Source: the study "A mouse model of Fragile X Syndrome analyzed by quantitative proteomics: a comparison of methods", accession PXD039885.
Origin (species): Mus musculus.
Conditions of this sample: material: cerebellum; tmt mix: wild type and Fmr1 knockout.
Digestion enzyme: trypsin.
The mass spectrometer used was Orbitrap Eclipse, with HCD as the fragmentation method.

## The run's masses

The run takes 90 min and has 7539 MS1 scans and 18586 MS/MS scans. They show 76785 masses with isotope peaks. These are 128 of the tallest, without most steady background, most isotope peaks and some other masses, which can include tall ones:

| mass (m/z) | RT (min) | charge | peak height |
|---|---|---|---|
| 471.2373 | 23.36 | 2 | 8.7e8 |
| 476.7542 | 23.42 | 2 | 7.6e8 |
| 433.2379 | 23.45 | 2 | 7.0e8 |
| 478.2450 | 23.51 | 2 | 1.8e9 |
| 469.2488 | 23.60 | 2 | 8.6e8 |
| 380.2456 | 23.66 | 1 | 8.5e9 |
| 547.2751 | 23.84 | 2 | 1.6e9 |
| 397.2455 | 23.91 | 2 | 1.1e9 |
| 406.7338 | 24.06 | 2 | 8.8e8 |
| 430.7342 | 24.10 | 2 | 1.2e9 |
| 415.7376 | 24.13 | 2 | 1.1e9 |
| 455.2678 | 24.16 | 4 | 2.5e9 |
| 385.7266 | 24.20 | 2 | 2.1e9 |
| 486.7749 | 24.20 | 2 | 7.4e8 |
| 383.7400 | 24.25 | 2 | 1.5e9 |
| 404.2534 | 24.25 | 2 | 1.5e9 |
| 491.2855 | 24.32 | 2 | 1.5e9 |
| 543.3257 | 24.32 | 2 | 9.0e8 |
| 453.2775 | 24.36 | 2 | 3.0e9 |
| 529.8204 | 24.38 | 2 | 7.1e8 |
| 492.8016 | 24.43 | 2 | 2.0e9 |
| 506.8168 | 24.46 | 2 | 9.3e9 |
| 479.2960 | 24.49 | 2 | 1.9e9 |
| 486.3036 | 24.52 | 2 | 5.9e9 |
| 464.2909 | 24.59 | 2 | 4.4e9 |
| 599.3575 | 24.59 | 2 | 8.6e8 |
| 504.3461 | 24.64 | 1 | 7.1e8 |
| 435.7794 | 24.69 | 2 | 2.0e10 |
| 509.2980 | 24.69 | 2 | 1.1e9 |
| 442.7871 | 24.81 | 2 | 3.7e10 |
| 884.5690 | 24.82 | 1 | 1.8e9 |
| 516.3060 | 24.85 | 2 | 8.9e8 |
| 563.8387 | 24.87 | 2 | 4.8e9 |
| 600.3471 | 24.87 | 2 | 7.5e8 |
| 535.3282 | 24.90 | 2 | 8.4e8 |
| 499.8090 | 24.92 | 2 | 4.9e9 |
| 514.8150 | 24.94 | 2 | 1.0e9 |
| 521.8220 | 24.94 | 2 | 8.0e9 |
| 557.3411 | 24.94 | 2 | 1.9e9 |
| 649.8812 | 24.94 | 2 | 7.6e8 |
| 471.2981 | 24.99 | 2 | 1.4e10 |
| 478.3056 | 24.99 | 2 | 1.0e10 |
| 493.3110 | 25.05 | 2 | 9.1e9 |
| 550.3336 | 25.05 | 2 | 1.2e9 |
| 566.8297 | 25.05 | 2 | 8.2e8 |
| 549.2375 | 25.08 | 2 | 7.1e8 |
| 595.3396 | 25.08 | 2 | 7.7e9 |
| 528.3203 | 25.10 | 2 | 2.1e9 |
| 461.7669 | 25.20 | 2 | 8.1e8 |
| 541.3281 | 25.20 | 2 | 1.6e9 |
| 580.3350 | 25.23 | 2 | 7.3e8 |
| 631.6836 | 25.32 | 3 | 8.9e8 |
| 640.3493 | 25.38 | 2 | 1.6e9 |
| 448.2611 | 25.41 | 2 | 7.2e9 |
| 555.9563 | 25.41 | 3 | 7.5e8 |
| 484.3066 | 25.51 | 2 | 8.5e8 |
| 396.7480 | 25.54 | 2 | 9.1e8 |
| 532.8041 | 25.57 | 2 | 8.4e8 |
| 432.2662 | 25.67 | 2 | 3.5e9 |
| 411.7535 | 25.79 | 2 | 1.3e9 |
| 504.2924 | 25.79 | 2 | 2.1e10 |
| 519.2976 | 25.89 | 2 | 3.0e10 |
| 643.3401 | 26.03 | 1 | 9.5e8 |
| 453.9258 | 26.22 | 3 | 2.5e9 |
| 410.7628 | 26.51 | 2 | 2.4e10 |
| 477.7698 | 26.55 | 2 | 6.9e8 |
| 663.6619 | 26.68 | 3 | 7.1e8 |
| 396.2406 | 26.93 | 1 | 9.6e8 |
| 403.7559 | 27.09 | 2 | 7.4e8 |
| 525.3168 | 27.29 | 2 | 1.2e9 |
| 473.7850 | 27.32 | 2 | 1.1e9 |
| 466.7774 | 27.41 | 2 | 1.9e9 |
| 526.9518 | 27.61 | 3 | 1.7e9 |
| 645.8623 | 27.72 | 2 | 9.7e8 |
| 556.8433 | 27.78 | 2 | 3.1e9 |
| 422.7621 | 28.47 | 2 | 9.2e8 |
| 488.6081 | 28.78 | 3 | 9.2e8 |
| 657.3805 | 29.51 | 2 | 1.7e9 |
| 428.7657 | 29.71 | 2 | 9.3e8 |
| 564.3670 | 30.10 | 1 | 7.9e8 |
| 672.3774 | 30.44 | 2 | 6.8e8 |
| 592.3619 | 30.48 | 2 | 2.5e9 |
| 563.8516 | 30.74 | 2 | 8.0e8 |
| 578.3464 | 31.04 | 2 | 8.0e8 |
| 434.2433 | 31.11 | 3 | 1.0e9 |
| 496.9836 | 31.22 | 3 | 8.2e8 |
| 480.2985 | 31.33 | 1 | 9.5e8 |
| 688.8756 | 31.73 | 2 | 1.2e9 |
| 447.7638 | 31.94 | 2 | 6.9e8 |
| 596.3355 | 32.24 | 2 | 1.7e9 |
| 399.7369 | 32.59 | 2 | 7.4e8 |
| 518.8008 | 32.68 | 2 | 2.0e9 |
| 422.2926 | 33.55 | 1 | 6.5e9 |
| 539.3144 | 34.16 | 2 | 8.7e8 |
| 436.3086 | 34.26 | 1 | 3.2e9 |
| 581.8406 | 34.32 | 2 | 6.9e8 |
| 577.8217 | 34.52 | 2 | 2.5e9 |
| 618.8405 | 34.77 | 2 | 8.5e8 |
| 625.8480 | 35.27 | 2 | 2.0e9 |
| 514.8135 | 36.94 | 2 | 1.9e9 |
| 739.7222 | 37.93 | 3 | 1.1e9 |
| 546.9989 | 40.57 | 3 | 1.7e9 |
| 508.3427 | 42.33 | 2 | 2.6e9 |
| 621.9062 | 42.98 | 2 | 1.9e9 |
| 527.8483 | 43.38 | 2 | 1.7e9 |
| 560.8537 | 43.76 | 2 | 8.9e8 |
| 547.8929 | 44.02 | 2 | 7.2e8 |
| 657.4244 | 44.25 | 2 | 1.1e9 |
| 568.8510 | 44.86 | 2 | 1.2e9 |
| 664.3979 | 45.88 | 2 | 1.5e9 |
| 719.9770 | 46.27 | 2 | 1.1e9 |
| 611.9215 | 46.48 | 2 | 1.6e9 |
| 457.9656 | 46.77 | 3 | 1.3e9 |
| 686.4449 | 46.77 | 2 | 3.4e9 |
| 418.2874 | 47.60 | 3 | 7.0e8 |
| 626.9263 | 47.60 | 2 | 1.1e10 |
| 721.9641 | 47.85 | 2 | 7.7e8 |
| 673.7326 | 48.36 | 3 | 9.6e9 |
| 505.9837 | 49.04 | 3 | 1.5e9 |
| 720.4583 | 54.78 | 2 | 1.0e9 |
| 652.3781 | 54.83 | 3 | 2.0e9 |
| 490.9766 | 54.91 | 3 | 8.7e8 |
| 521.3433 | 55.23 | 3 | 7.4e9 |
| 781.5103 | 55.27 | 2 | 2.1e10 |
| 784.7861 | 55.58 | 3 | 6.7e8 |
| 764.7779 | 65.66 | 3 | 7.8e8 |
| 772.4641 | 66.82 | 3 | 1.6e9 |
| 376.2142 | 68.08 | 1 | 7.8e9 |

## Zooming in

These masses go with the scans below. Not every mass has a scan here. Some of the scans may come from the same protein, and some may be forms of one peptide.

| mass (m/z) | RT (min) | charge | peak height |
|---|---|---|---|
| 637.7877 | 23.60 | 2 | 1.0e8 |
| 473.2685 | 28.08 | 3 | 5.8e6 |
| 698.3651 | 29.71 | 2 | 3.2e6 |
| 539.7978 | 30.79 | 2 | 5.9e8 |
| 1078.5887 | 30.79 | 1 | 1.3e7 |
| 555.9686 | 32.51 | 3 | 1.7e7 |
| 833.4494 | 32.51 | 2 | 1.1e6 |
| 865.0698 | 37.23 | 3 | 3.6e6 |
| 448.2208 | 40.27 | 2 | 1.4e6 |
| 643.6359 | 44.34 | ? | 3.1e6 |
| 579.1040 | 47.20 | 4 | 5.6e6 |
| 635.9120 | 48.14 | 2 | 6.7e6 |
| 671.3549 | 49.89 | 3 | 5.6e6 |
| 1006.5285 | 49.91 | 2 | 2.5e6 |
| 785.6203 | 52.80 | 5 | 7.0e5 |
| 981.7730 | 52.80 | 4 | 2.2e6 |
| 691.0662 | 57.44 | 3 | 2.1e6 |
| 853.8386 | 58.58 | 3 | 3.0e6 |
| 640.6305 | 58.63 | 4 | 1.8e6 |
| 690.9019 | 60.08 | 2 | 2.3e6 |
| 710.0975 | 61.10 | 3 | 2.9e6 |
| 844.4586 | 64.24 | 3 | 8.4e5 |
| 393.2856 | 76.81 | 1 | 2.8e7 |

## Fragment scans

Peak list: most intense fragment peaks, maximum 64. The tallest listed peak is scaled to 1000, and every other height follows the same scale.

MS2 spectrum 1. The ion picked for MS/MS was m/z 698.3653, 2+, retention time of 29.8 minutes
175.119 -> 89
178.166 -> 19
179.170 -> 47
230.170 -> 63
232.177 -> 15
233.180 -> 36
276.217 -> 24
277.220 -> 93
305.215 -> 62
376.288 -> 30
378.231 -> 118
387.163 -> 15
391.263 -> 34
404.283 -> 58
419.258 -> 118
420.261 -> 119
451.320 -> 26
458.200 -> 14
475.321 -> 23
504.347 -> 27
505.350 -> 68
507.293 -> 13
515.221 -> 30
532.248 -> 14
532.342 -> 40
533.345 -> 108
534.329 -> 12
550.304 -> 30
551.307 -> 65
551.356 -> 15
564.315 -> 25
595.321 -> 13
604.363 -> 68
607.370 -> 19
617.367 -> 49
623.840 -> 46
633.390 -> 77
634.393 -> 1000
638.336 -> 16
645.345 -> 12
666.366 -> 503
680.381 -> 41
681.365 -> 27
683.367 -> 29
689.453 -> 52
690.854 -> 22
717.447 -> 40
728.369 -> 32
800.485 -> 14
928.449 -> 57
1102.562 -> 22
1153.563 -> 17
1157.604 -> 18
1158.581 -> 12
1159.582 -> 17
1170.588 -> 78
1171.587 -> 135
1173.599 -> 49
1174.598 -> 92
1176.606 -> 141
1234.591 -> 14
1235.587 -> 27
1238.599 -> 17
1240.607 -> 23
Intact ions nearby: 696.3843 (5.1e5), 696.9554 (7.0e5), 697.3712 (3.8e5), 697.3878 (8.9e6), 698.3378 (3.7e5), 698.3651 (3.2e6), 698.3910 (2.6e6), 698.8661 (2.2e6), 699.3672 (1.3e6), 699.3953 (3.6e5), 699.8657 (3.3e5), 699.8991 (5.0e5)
Putative IDs:
#1 [TMTpro]-VAEIM[Oxidation]QNDR - 0.90
Annotation: 175.119 -> y1, 532.248 -> y4, 404.283 -> b1, 475.321 -> b2, 604.363 -> b3, 717.447 -> b4, 387.163 -> y3-NH3, 515.221 -> y4-NH3, 728.369 -> y6-CH4SO, 928.449 -> y8-CH4SO, 800.485 -> b5-CH4SO, 376.288 -> a1, 689.453 -> a4, 666.366 -> precursor-CH4SO^2, 305.215 -> intact tag

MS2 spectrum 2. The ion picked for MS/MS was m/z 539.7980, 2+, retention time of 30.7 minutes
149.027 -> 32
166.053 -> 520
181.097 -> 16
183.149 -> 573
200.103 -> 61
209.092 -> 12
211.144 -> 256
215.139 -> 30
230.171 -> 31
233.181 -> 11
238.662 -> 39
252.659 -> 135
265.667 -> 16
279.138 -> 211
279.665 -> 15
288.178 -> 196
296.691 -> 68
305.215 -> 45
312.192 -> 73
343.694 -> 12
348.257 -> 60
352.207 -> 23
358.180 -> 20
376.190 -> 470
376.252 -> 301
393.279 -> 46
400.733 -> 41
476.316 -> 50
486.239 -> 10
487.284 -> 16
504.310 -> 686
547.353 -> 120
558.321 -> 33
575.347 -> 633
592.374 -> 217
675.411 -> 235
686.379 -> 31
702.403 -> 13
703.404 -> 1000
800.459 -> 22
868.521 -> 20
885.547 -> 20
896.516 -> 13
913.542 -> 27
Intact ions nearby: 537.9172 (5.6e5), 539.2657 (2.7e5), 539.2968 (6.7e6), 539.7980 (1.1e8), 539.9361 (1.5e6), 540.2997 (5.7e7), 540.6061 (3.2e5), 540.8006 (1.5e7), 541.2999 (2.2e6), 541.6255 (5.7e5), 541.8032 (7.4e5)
Putative IDs:
#1 [TMTpro]-AQAQPIM[Oxidation] - 0.99
Annotation: 166.053 -> y1, 279.138 -> y2, 376.190 -> y3, 376.252 -> b1, 504.310 -> b2, 575.347 -> b3, 703.404 -> b4, 800.459 -> b5, 913.542 -> b6, 215.139 -> y2-CH4SO, 312.192 -> y3-CH4SO, 358.180 -> y3-H2O, 486.239 -> y4-H2O, 487.284 -> b2-NH3, 558.321 -> b3-NH3, 686.379 -> b4-NH3, 896.516 -> b6-NH3, 348.257 -> a1, 476.316 -> a2, 547.353 -> a3, 675.411 -> a4, 885.547 -> a6, 183.149 -> PI-CO internal, 200.103 -> QA internal, 211.144 -> PI internal, 305.215 -> intact tag

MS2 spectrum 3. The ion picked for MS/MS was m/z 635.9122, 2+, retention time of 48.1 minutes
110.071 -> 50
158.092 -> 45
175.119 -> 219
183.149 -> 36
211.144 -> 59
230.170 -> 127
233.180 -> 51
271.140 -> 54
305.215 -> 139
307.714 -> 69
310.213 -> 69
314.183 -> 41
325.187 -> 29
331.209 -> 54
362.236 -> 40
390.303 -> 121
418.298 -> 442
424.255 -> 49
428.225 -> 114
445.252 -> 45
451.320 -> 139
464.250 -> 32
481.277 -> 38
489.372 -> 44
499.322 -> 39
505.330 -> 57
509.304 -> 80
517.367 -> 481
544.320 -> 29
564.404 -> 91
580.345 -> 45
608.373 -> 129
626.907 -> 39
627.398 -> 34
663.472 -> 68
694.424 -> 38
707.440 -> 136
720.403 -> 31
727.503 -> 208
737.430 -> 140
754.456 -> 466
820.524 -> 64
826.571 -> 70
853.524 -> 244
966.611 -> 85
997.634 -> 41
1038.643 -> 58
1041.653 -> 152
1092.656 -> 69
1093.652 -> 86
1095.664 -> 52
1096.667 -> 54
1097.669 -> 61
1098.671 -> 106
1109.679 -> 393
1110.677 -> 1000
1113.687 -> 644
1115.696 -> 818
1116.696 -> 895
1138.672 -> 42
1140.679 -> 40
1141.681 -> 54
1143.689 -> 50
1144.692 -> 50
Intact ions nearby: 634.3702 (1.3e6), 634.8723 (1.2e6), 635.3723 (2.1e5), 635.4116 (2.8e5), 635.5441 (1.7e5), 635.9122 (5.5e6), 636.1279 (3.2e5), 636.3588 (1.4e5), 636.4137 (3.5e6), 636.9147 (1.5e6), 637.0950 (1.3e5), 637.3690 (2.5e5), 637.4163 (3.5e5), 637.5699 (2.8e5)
Putative IDs:
#1 [TMTpro]-LVPLVNGVR - 0.99
Annotation: 175.119 -> y1, 331.209 -> y3, 445.252 -> y4, 544.320 -> y5, 754.456 -> y7, 853.524 -> y8, 418.298 -> b1, 517.367 -> b2, 727.503 -> b4, 826.571 -> b5, 997.634 -> b7, 158.092 -> y1-NH3, 314.183 -> y3-NH3, 428.225 -> y4-NH3, 737.430 -> y7-NH3, 390.303 -> a1, 489.372 -> a2, 626.907 -> precursor-H2O^2, 627.398 -> precursor-NH3^2, 271.140 -> VNG internal, 310.213 -> VPL internal, 424.255 -> PLVN internal, 481.277 -> PLVNG internal, 580.345 -> PLVNGV internal, 305.215 -> intact tag

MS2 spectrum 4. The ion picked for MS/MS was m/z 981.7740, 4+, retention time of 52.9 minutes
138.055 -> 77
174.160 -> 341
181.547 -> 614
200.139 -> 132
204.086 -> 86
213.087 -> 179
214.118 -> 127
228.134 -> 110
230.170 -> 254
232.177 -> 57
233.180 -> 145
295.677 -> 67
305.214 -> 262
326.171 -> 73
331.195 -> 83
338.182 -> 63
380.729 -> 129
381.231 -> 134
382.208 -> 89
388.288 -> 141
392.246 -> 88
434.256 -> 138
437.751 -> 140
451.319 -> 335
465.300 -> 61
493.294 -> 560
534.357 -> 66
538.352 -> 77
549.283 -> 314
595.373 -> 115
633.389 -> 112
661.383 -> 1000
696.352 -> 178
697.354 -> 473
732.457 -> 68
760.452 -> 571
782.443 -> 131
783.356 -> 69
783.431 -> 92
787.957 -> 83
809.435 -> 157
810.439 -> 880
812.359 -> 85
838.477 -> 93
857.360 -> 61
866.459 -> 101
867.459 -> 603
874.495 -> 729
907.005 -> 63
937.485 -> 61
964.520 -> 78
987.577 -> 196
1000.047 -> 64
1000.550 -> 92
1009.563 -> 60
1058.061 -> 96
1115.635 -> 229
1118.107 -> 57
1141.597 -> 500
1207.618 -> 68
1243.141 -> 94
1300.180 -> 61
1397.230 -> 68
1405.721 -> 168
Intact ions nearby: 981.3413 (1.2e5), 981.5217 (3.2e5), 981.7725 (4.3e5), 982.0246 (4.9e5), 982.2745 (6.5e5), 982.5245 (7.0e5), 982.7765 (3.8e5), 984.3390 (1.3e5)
Putative IDs:
#1 [TMTpro]-STPAVNIQPDIAGGWDWHTK[TMTpro]PGGFGMGSK[TMTpro] - 0.90
Annotation: 451.319 -> y1, 538.352 -> y2, 595.373 -> y3, 783.431 -> y5, 1141.597 -> y9, 866.459 -> y19^3, 392.246 -> b1, 493.294 -> b2, 661.383 -> b4, 760.452 -> b5, 874.495 -> b6, 987.577 -> b7, 1115.635 -> b8, 465.300 -> a2, 633.389 -> a4, 732.457 -> a5, 326.171 -> PDI internal, 382.208 -> PAVN internal, 305.214 -> intact tag

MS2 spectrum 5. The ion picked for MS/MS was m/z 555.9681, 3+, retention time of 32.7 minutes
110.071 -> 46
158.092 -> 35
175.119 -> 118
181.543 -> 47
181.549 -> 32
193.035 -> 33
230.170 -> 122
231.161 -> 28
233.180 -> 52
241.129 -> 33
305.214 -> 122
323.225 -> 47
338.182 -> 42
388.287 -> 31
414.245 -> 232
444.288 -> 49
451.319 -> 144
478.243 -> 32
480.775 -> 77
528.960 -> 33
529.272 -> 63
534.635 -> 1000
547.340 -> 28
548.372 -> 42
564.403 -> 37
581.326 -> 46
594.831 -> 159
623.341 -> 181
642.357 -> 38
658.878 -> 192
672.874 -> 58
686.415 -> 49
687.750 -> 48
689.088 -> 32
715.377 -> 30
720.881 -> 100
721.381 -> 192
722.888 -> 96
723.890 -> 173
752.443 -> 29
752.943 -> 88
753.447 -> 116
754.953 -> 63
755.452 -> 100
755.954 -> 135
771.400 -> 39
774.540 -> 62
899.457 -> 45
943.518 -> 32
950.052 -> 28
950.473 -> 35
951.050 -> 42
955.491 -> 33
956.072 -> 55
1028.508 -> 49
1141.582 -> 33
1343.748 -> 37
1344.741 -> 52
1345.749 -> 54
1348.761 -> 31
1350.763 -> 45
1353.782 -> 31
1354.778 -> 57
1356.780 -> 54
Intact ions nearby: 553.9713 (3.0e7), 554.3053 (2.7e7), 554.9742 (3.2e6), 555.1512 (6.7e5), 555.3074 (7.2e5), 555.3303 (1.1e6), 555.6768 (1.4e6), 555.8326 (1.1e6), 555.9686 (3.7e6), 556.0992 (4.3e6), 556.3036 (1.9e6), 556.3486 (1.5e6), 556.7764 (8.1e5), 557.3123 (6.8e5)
Putative IDs:
#1 [TMTpro]-RLEQEIDGVM[Oxidation]R - 0.99
Annotation: 175.119 -> y1, 478.243 -> y4, 231.161 -> b1^2, 480.775 -> b5^2, 594.831 -> b7^2, 623.341 -> b8^2, 1344.741 -> b9, 672.874 -> b9^2, 158.092 -> y1-NH3, 414.245 -> y4-CH4SO, 529.272 -> y5-CH4SO, 642.357 -> y6-CH4SO, 771.400 -> y7-CH4SO, 899.457 -> y8-CH4SO, 1141.582 -> y10-CH4SO, 686.415 -> b3-NH3, 943.518 -> b5-NH3, 534.635 -> precursor-CH4SO^3, 305.214 -> intact tag, 1345.749 -> b9 13C

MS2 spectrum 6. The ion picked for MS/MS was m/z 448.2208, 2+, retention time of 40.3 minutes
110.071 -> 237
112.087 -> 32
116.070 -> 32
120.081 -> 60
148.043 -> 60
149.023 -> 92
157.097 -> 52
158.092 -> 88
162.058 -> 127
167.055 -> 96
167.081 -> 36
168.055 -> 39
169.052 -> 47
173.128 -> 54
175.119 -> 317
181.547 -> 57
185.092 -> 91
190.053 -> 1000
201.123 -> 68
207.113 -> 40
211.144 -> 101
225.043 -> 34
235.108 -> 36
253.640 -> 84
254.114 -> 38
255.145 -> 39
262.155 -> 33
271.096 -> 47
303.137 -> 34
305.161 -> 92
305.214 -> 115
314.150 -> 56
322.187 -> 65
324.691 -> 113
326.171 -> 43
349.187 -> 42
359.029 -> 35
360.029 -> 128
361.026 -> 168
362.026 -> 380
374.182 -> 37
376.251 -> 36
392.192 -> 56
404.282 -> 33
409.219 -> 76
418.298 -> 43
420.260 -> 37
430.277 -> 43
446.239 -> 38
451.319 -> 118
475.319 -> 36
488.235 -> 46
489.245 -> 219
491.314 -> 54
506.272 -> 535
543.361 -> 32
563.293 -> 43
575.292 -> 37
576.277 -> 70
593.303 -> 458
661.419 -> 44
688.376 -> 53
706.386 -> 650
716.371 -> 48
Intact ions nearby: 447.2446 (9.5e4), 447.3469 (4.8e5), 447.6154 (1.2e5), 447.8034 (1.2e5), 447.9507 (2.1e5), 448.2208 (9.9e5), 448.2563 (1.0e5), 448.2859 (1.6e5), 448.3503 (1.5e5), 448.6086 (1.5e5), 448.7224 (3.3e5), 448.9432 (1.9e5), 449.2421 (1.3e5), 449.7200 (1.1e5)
Putative IDs:
#1 [Acetyl]-M[Oxidation]ISPSFR - 0.50
#2 [Acetyl]-M[Oxidation]LSPSFR - 0.50
Annotation, assuming the first: 175.119 -> y1, 322.187 -> y2, 409.219 -> y3, 506.272 -> y4, 253.640 -> y4^2, 593.303 -> y5, 706.386 -> y6, 190.053 -> b1, 303.137 -> b2, 158.092 -> y1-NH3, 305.161 -> y2-NH3, 392.192 -> y3-NH3, 489.245 -> y4-NH3, 575.292 -> y5-H2O, 576.277 -> y5-NH3, 688.376 -> y6-H2O, 326.171 -> b3-CH4SO, 162.058 -> a1, 157.097 -> SP-CO internal, 167.081 -> SP-H2O internal, 173.128 -> IS-CO internal, 185.092 -> SP internal, 201.123 -> IS internal, 207.113 -> SF-CO internal, 235.108 -> SF internal, 112.087 -> immonium R-NH3, 120.081 -> immonium F

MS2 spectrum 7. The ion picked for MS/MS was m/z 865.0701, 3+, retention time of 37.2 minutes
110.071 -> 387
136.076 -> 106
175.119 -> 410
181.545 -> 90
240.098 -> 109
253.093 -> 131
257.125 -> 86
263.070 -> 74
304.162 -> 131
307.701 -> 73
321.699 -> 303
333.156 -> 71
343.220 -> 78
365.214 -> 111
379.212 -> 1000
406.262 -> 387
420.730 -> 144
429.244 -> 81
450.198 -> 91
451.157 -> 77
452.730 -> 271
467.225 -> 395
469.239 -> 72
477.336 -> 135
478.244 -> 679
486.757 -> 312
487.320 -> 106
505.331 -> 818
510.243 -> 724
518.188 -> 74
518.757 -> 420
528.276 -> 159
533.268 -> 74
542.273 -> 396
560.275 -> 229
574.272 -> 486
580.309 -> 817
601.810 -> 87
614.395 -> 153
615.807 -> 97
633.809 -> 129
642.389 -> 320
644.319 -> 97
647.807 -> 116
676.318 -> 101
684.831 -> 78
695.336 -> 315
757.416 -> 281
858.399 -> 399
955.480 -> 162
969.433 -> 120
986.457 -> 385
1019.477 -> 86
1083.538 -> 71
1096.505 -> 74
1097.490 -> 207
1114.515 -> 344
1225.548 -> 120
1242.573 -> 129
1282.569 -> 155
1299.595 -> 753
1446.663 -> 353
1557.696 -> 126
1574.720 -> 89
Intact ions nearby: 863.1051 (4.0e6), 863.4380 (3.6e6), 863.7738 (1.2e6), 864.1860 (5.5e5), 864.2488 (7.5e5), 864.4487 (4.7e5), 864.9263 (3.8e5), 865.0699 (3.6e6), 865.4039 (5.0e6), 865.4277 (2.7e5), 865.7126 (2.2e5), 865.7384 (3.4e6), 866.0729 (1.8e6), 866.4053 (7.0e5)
Putative IDs:
#1 [TMTpro]-TVHDM[Oxidation]DQFGQQQYDIYER - 0.99
Annotation: 175.119 -> y1, 304.162 -> y2, 467.225 -> y3, 580.309 -> y4, 695.336 -> y5, 858.399 -> y6, 986.457 -> y7, 1114.515 -> y8, 1242.573 -> y9, 1299.595 -> y10, 1446.663 -> y11, 1574.720 -> y12, 406.262 -> b1, 505.331 -> b2, 642.389 -> b3, 321.699 -> b3^2, 757.416 -> b4, 379.212 -> b4^2, 452.730 -> b5^2, 1019.477 -> b6, 510.243 -> b6^2, 574.272 -> b7^2, 647.807 -> b8^2, 676.318 -> b9^2, 450.198 -> y3-NH3, 969.433 -> y7-NH3, 1096.505 -> y8-H2O, 1097.490 -> y8-NH3, 1225.548 -> y9-NH3, 1282.569 -> y10-NH3, 1557.696 -> y12-NH3, 487.320 -> b2-H2O, 955.480 -> b6-CH4SO, 1083.538 -> b7-CH4SO, 477.336 -> a2, 614.395 -> a3, 253.093 -> HD internal, 257.125 -> QQ internal, 263.070 -> DM[Oxidation] internal, 333.156 -> QFG internal, 110.071 -> immonium H, 136.076 -> immonium Y

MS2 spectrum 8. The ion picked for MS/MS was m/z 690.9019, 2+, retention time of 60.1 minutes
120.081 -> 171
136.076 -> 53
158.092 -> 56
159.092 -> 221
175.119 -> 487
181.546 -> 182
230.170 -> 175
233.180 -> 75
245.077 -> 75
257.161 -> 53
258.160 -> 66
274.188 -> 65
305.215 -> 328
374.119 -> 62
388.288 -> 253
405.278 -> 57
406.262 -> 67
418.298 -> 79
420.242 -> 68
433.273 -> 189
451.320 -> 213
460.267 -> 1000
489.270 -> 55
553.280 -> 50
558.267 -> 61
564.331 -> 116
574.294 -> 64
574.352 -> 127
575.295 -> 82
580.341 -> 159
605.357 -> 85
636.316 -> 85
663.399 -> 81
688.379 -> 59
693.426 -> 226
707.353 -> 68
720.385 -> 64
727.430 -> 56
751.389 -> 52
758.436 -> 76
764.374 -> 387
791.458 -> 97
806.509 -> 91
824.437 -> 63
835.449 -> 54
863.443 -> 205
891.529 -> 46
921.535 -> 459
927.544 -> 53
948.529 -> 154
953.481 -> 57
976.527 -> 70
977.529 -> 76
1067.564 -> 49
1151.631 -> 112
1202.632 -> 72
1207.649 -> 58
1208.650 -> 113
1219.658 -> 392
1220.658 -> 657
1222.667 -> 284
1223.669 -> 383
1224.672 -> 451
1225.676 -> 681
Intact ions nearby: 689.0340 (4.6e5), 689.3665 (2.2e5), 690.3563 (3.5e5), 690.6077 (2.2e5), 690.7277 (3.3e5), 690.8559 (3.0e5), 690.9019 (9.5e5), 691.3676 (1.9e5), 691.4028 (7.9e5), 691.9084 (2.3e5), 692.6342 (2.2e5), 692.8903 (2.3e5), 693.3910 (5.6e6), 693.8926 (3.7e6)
Putative IDs:
#1 [TMTpro]-QFLIDWVR - 0.99
Annotation: 175.119 -> y1, 274.188 -> y2, 460.267 -> y3, 575.295 -> y4, 688.379 -> y5, 948.529 -> y7, 433.273 -> b1, 580.341 -> b2, 693.426 -> b3, 806.509 -> b4, 921.535 -> b5, 158.092 -> y1-NH3, 257.161 -> y2-NH3, 558.267 -> y4-NH3, 405.278 -> a1, 489.270 -> FLID internal, 120.081 -> immonium F, 159.092 -> immonium W, 305.215 -> intact tag

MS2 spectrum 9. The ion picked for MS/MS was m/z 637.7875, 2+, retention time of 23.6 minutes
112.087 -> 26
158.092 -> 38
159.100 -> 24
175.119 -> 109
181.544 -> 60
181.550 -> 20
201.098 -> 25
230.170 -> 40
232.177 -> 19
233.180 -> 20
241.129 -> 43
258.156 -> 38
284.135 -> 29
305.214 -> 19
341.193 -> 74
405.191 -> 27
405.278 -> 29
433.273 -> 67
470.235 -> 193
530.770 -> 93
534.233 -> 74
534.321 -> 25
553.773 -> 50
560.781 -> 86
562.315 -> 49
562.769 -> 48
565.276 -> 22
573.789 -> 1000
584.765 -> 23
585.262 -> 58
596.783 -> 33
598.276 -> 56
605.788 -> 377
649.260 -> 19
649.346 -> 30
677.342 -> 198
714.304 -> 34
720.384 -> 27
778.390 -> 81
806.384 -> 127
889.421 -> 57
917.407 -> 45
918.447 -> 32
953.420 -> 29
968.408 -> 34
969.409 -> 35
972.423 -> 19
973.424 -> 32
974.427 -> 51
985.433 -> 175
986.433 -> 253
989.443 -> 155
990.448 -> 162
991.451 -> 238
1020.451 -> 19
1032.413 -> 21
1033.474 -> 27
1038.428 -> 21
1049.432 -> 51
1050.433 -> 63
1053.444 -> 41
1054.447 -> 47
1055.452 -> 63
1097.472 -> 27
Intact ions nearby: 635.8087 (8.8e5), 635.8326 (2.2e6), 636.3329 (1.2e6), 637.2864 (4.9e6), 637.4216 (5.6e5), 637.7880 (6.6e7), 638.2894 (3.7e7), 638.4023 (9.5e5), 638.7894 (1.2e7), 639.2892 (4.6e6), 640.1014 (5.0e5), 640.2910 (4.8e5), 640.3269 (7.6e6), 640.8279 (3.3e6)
Putative IDs:
#1 [TMTpro]-QEDEM[Oxidation]M[Oxidation]R - 0.90
Annotation: 175.119 -> y1, 433.273 -> b1, 562.315 -> b2, 677.342 -> b3, 806.384 -> b4, 953.420 -> b5, 158.092 -> y1-NH3, 258.156 -> y2-CH4SO, 405.191 -> y3-CH4SO, 534.233 -> y4-CH4SO, 649.260 -> y5-CH4SO, 889.421 -> b5-CH4SO, 405.278 -> a1, 534.321 -> a2, 649.346 -> a3, 778.390 -> a4, 605.788 -> precursor-CH4SO^2, 112.087 -> immonium R-NH3, 305.214 -> intact tag

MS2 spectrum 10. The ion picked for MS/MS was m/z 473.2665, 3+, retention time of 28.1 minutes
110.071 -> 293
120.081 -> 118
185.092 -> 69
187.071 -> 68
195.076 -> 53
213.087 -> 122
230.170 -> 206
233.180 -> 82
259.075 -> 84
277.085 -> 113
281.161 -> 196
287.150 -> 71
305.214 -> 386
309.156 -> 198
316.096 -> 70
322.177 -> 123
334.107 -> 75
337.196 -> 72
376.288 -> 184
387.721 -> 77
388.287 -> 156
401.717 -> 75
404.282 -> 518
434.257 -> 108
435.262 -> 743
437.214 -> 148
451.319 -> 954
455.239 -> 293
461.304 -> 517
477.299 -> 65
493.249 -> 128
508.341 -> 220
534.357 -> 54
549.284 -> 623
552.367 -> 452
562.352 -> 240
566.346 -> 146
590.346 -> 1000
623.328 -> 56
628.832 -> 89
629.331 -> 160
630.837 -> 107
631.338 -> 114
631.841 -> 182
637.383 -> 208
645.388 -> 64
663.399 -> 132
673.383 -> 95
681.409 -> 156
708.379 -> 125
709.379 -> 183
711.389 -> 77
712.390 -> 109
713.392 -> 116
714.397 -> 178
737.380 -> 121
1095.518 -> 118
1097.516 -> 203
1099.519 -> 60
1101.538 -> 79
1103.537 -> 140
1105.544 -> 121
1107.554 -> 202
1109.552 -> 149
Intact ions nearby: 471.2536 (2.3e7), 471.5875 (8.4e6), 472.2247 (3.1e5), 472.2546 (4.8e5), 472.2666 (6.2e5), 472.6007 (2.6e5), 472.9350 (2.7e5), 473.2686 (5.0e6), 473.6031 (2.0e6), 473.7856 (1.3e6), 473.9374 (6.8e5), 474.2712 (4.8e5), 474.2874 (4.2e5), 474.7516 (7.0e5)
Putative IDs:
#1 [TMTpro]-VGEM[Oxidation]ETK[TMTpro] - 0.99
Annotation: 451.319 -> y1, 552.367 -> y2, 681.409 -> y3, 404.282 -> b1, 461.304 -> b2, 590.346 -> b3, 737.380 -> b4, 534.357 -> y2-H2O, 663.399 -> y3-H2O, 673.383 -> b4-CH4SO, 376.288 -> a1, 562.352 -> a3, 316.096 -> GEM[Oxidation]-H2O internal, 334.107 -> GEM[Oxidation] internal, 305.214 -> intact tag

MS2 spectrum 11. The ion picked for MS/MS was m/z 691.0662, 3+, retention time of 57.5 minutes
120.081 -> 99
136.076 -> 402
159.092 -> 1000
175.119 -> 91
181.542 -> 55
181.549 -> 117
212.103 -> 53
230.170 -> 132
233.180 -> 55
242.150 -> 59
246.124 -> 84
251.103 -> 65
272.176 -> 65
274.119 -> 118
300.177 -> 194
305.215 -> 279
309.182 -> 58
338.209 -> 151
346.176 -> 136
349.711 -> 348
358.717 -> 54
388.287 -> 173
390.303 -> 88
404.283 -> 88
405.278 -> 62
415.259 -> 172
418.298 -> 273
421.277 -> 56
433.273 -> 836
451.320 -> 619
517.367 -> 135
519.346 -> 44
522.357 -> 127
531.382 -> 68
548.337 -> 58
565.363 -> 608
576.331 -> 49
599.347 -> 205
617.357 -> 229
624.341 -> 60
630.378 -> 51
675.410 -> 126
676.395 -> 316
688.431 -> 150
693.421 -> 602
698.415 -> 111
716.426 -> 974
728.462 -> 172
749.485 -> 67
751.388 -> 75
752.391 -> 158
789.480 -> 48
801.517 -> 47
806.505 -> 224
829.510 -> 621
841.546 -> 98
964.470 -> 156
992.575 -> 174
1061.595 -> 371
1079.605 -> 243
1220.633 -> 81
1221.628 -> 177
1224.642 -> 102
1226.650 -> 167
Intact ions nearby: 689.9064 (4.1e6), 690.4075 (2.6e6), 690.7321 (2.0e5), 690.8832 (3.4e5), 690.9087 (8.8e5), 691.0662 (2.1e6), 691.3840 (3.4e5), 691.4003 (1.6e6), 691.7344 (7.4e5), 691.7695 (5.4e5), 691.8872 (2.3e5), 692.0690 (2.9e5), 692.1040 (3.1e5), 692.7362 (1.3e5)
Putative IDs:
#1 [TMTpro]-QPSVIYSWIQNK[TMTpro] - 0.99
Annotation: 451.320 -> y1, 565.363 -> y2, 693.421 -> y3, 806.505 -> y4, 433.273 -> b1, 617.357 -> b3, 716.426 -> b4, 829.510 -> b5, 992.575 -> b6, 1079.605 -> b7, 548.337 -> y2-NH3, 675.410 -> y3-H2O, 676.395 -> y3-NH3, 789.480 -> y4-NH3, 599.347 -> b3-H2O, 698.415 -> b4-H2O, 1061.595 -> b7-H2O, 405.278 -> a1, 688.431 -> a4, 801.517 -> a5, 242.150 -> IQ internal, 246.124 -> SW-CO internal, 251.103 -> YS internal, 274.119 -> SW internal, 136.076 -> immonium Y, 159.092 -> immonium W, 305.215 -> intact tag

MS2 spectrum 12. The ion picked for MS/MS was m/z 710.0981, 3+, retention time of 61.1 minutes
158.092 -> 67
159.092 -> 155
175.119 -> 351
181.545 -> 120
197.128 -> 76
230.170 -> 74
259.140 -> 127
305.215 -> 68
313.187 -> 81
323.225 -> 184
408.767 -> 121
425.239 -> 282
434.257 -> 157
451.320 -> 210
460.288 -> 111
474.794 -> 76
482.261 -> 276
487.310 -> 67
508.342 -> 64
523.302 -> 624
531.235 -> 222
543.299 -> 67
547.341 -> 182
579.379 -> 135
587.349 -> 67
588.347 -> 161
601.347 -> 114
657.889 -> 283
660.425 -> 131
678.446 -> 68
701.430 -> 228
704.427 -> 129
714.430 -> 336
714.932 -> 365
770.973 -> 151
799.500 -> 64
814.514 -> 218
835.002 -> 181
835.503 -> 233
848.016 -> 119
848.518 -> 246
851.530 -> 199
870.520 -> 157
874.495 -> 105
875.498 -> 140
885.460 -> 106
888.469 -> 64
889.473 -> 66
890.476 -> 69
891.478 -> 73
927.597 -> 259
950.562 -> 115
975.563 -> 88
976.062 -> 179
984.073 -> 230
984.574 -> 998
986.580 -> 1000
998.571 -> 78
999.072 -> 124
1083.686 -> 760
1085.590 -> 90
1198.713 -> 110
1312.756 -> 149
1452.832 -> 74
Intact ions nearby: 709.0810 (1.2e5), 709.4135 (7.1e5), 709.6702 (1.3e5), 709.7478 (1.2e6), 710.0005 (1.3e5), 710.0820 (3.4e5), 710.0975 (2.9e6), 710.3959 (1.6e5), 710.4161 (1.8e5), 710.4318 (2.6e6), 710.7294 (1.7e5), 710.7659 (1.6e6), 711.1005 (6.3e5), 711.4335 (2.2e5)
Putative IDs:
#1 [TMTpro]-EIIRNDGVLLLQALTR - 0.99
Annotation: 175.119 -> y1, 460.288 -> y4, 588.347 -> y5, 701.430 -> y6, 814.514 -> y7, 927.597 -> y8, 1083.686 -> y10, 1198.713 -> y11, 1312.756 -> y12, 848.016 -> y15^2, 434.257 -> b1, 547.341 -> b2, 660.425 -> b3, 408.767 -> b4^2, 523.302 -> b6^2, 601.347 -> b8^2, 657.889 -> b9^2, 714.430 -> b10^2, 770.973 -> b11^2, 835.002 -> b12^2, 870.520 -> b13^2, 158.092 -> y1-NH3, 259.140 -> y2-NH3, 799.500 -> b4-NH3, 1085.590 -> b7-NH3, 543.299 -> b7-NH3^2, 704.427 -> precursor-NH3^3, 313.187 -> LQA internal, 305.215 -> intact tag, 714.932 -> b10^2 13C, 835.503 -> b12^2 13C

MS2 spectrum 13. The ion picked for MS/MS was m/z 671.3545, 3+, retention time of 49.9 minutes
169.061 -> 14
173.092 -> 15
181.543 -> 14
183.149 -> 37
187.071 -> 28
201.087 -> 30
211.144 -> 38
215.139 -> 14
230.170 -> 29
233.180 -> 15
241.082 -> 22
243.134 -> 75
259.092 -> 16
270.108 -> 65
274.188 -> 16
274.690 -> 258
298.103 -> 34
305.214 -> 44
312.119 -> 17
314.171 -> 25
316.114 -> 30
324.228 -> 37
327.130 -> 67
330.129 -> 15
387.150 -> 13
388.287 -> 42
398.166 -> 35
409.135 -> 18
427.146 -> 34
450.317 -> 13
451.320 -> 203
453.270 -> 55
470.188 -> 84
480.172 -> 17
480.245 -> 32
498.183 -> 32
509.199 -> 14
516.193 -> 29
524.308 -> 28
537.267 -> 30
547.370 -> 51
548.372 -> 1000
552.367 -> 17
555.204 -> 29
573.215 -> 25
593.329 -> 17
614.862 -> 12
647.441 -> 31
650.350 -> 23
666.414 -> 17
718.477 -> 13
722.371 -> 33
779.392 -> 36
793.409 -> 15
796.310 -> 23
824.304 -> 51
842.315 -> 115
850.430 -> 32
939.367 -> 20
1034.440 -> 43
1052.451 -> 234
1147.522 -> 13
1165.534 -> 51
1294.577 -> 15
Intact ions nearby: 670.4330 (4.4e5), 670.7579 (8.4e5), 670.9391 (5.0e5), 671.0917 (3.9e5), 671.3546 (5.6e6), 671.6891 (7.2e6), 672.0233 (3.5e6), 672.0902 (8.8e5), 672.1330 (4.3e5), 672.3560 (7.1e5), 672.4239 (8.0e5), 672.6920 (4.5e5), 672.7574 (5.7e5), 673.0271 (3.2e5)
Putative IDs:
#1 EGEEAGPGDPLLEAVPK[TMTpro] - 0.99
Annotation: 451.320 -> y1, 548.372 -> y2, 274.690 -> y2^2, 647.441 -> y3, 324.228 -> y3^2, 718.477 -> y4, 187.071 -> b2, 316.114 -> b3, 516.193 -> b5, 573.215 -> b6, 842.315 -> b9, 939.367 -> b10, 1052.451 -> b11, 1165.534 -> b12, 1294.577 -> b13, 169.061 -> b2-H2O, 298.103 -> b3-H2O, 427.146 -> b4-H2O, 498.183 -> b5-H2O, 555.204 -> b6-H2O, 824.304 -> b9-H2O, 1034.440 -> b11-H2O, 1147.522 -> b12-H2O, 173.092 -> EA-CO internal, 183.149 -> PL-CO internal, 201.087 -> EA internal, 211.144 -> PL internal, 215.139 -> LE-CO internal, 241.082 -> EE-H2O internal, 243.134 -> LE internal, 259.092 -> EE internal, 270.108 -> PGD internal, 312.119 -> EEA-H2O internal, 314.171 -> LEA internal, 327.130 -> GPGD internal, 330.129 -> EEA internal, 387.150 -> GEEA internal, 453.270 -> PLLE internal, 480.245 -> PGDPL internal, 524.308 -> PLLEA internal, 593.329 -> PGDPLL internal, 305.214 -> intact tag

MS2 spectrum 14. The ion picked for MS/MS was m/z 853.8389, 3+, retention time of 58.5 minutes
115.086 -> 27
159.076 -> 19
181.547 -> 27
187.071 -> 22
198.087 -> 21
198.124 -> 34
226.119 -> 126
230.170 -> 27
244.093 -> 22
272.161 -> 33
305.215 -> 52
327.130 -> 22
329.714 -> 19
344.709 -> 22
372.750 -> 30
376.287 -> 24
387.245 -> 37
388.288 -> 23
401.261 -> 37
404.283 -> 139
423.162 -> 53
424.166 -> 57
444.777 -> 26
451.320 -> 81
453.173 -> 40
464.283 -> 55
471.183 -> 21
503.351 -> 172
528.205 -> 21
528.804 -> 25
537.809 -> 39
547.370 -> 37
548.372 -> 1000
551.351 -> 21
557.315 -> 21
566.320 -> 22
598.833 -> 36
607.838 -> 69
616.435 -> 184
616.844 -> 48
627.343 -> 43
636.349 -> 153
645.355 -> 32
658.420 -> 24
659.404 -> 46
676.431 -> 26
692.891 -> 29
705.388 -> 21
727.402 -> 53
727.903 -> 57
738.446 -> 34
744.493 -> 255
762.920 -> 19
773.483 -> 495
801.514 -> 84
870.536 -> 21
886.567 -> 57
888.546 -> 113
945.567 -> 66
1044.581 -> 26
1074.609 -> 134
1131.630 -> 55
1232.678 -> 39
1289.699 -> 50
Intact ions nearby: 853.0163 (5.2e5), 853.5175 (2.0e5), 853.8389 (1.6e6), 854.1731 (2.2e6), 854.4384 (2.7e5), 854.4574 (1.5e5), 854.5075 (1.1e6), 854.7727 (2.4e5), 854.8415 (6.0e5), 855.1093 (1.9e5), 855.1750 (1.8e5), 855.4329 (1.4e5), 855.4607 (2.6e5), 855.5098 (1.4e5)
Putative IDs:
#1 [TMTpro]-VVLQGSGEGTGLSALLPQPK[TMTpro] - 0.99
Annotation: 451.320 -> y1, 548.372 -> y2, 676.431 -> y3, 773.483 -> y4, 387.245 -> y4^2, 886.567 -> y5, 404.283 -> b1, 503.351 -> b2, 616.435 -> b3, 744.493 -> b4, 801.514 -> b5, 888.546 -> b6, 945.567 -> b7, 1074.609 -> b8, 1131.630 -> b9, 1232.678 -> b10, 1289.699 -> b11, 658.420 -> y3-H2O, 659.404 -> y3-NH3, 870.536 -> b6-H2O, 376.287 -> a1, 159.076 -> GT internal, 187.071 -> GE internal, 198.124 -> PQ-CO internal, 226.119 -> PQ internal, 244.093 -> GEG internal, 272.161 -> TGL internal, 305.215 -> intact tag

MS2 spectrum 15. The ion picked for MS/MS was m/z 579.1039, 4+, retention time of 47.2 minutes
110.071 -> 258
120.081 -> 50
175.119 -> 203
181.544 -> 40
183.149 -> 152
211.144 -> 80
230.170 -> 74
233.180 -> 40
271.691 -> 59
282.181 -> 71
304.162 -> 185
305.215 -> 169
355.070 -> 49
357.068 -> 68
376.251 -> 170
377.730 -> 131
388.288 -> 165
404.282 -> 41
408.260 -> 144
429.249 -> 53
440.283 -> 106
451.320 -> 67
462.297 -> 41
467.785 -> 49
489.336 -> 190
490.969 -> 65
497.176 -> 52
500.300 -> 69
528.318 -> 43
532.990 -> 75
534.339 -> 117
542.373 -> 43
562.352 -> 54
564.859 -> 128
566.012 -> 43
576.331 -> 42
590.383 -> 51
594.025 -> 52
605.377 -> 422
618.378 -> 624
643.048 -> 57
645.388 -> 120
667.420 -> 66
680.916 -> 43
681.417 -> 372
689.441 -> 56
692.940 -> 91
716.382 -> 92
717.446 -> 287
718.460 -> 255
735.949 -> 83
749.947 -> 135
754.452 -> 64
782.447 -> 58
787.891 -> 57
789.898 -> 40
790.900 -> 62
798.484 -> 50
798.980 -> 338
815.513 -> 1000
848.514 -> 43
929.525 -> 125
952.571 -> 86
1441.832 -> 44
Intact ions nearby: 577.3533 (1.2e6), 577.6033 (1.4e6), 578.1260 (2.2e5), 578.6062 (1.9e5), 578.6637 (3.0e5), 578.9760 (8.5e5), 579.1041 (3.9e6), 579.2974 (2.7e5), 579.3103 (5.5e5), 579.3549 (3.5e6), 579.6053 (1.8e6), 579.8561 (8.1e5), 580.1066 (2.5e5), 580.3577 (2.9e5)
Putative IDs:
#1 [TMTpro]-ALEVPDK[TMTpro]HPLAFVIR - 0.99
Annotation: 175.119 -> y1, 534.339 -> y4, 605.377 -> y5, 718.460 -> y6, 815.513 -> y7, 408.260 -> y7^2, 952.571 -> y8, 692.940 -> y9^2, 462.297 -> y9^3, 798.980 -> y11^2, 532.990 -> y11^3, 848.514 -> y12^2, 566.012 -> y12^3, 376.251 -> b1, 489.336 -> b2, 618.378 -> b3, 717.446 -> b4, 929.525 -> b6, 681.417 -> b7^2, 749.947 -> b8^2, 500.300 -> b8^3, 594.025 -> b11^3, 643.048 -> b12^3, 590.383 -> a3, 183.149 -> PL-CO internal, 211.144 -> PL internal, 282.181 -> PLA internal, 429.249 -> PLAF internal, 528.318 -> PLAFV internal, 645.388 -> PDK[TMTpro] internal, 667.420 -> K[TMTpro]HP internal, 782.447 -> PDK[TMTpro]H internal, 110.071 -> immonium H, 120.081 -> immonium F, 305.215 -> intact tag

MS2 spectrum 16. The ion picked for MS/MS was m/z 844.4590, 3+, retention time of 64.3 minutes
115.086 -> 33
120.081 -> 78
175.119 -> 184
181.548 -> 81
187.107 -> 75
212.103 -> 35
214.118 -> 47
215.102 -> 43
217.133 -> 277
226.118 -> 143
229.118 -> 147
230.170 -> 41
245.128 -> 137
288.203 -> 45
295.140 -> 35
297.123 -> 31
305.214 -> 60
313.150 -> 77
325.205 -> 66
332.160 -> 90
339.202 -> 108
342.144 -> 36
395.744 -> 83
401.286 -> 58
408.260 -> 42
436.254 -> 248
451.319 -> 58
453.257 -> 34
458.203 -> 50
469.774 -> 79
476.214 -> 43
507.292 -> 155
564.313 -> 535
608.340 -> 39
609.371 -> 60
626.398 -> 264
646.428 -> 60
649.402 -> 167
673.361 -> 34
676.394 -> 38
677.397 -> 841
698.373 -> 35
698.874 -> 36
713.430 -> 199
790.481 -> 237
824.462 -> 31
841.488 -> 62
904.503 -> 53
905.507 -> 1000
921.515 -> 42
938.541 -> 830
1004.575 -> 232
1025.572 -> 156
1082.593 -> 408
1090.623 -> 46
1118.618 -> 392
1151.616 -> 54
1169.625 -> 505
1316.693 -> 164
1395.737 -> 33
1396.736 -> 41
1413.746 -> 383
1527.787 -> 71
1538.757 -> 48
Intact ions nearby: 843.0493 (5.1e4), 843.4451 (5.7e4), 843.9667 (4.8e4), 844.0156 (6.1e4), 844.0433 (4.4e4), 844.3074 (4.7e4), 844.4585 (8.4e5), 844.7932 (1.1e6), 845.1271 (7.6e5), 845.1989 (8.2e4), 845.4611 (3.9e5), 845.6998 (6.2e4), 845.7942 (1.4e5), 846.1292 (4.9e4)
Putative IDs:
#1 [TMTpro]-MAGILDVNPFSGSPQSPQLIR - 0.99
Annotation: 175.119 -> y1, 288.203 -> y2, 401.286 -> y3, 626.398 -> y5, 713.430 -> y6, 841.488 -> y7, 938.541 -> y8, 469.774 -> y8^2, 1025.572 -> y9, 1082.593 -> y10, 1169.625 -> y11, 1316.693 -> y12, 1413.746 -> y13, 1527.787 -> y14, 436.254 -> b1, 507.292 -> b2, 564.313 -> b3, 677.397 -> b4, 790.481 -> b5, 905.507 -> b6, 1004.575 -> b7, 1118.618 -> b8, 609.371 -> y5-NH3, 824.462 -> y7-NH3, 921.515 -> y8-NH3, 1151.616 -> y11-H2O, 1395.737 -> y13-H2O, 698.373 -> y13-H2O^2, 408.260 -> a1, 649.402 -> a4, 1090.623 -> a8, 187.107 -> DV-CO internal, 212.103 -> NP internal, 214.118 -> VN internal, 215.102 -> DV internal, 217.133 -> PF-CO internal, 226.118 -> PQ internal, 229.118 -> LD internal, 245.128 -> PF internal, 295.140 -> SPQ-H2O internal, 313.150 -> SPQ internal, 332.160 -> PFS internal, 339.202 -> PQL internal, 476.214 -> PFSGS internal, 120.081 -> immonium F, 305.214 -> intact tag, 698.874 -> y13-H2O^2 13C, 1396.736 -> y13-H2O 13C

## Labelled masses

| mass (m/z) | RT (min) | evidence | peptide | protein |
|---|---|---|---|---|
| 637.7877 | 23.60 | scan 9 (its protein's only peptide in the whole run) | [TMTpro]-QEDEM[Oxidation]M[Oxidation]R | Arpc3 (rests on one peptide) |
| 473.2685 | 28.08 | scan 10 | [TMTpro]-VGEM[Oxidation]ETK[TMTpro] | Qki |
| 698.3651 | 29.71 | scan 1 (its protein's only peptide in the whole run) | [TMTpro]-VAEIM[Oxidation]QNDR | Ppm1l (rests on one peptide) |
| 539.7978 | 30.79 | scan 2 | [TMTpro]-AQAQPIM[Oxidation] | Atp5pb |
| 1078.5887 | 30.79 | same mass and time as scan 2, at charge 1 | [TMTpro]-AQAQPIM[Oxidation] | Atp5pb |
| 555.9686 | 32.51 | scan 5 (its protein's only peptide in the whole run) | [TMTpro]-RLEQEIDGVM[Oxidation]R | Cacna2d2 (rests on one peptide) |
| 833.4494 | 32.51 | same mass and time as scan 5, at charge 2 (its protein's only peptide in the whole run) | [TMTpro]-RLEQEIDGVM[Oxidation]R | Cacna2d2 (rests on one peptide) |
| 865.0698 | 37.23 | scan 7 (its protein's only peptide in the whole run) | [TMTpro]-TVHDM[Oxidation]DQFGQQQYDIYER | Pkp4 (rests on one peptide) |
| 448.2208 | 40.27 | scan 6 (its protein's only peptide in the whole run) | [Acetyl]-M[Oxidation]ISPSFR (I or L uncertain) | Rarg (or a close relative) (rests on one peptide) |
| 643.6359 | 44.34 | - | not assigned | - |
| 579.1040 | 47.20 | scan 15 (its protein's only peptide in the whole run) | [TMTpro]-ALEVPDK[TMTpro]HPLAFVIR | Rpl7l1 (rests on one peptide) |
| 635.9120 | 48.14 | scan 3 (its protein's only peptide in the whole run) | [TMTpro]-LVPLVNGVR | Mthfd1l (rests on one peptide) |
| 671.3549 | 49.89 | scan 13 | EGEEAGPGDPLLEAVPK[TMTpro] | Cdc37 |
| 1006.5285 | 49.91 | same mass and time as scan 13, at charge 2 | EGEEAGPGDPLLEAVPK[TMTpro] | Cdc37 |
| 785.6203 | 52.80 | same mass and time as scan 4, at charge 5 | [TMTpro]-STPAVNIQPDIAGGWDWHTK[TMTpro]PGGFGMGSK[TMTpro] | Dnajc6 |
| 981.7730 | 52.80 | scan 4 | [TMTpro]-STPAVNIQPDIAGGWDWHTK[TMTpro]PGGFGMGSK[TMTpro] | Dnajc6 |
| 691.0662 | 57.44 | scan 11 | [TMTpro]-QPSVIYSWIQNK[TMTpro] | Ndc1 |
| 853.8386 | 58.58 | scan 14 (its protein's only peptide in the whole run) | [TMTpro]-VVLQGSGEGTGLSALLPQPK[TMTpro] | Prcc (rests on one peptide) |
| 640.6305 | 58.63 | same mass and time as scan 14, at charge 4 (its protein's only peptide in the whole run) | [TMTpro]-VVLQGSGEGTGLSALLPQPK[TMTpro] | Prcc (rests on one peptide) |
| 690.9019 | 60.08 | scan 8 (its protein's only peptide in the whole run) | [TMTpro]-QFLIDWVR | Dhx29 (rests on one peptide) |
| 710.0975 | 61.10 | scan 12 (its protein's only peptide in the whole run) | [TMTpro]-EIIRNDGVLLLQALTR | Uso1 (rests on one peptide) |
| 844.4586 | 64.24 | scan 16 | [TMTpro]-MAGILDVNPFSGSPQSPQLIR | Ndc1 |
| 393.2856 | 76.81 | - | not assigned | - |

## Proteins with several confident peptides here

- Scans 11 and 16: 2 peptides of Nucleoporin NDC1 (Ndc1, Q8VCB1). These scans cover residues 458-478 and 513-524 of its 673 residues.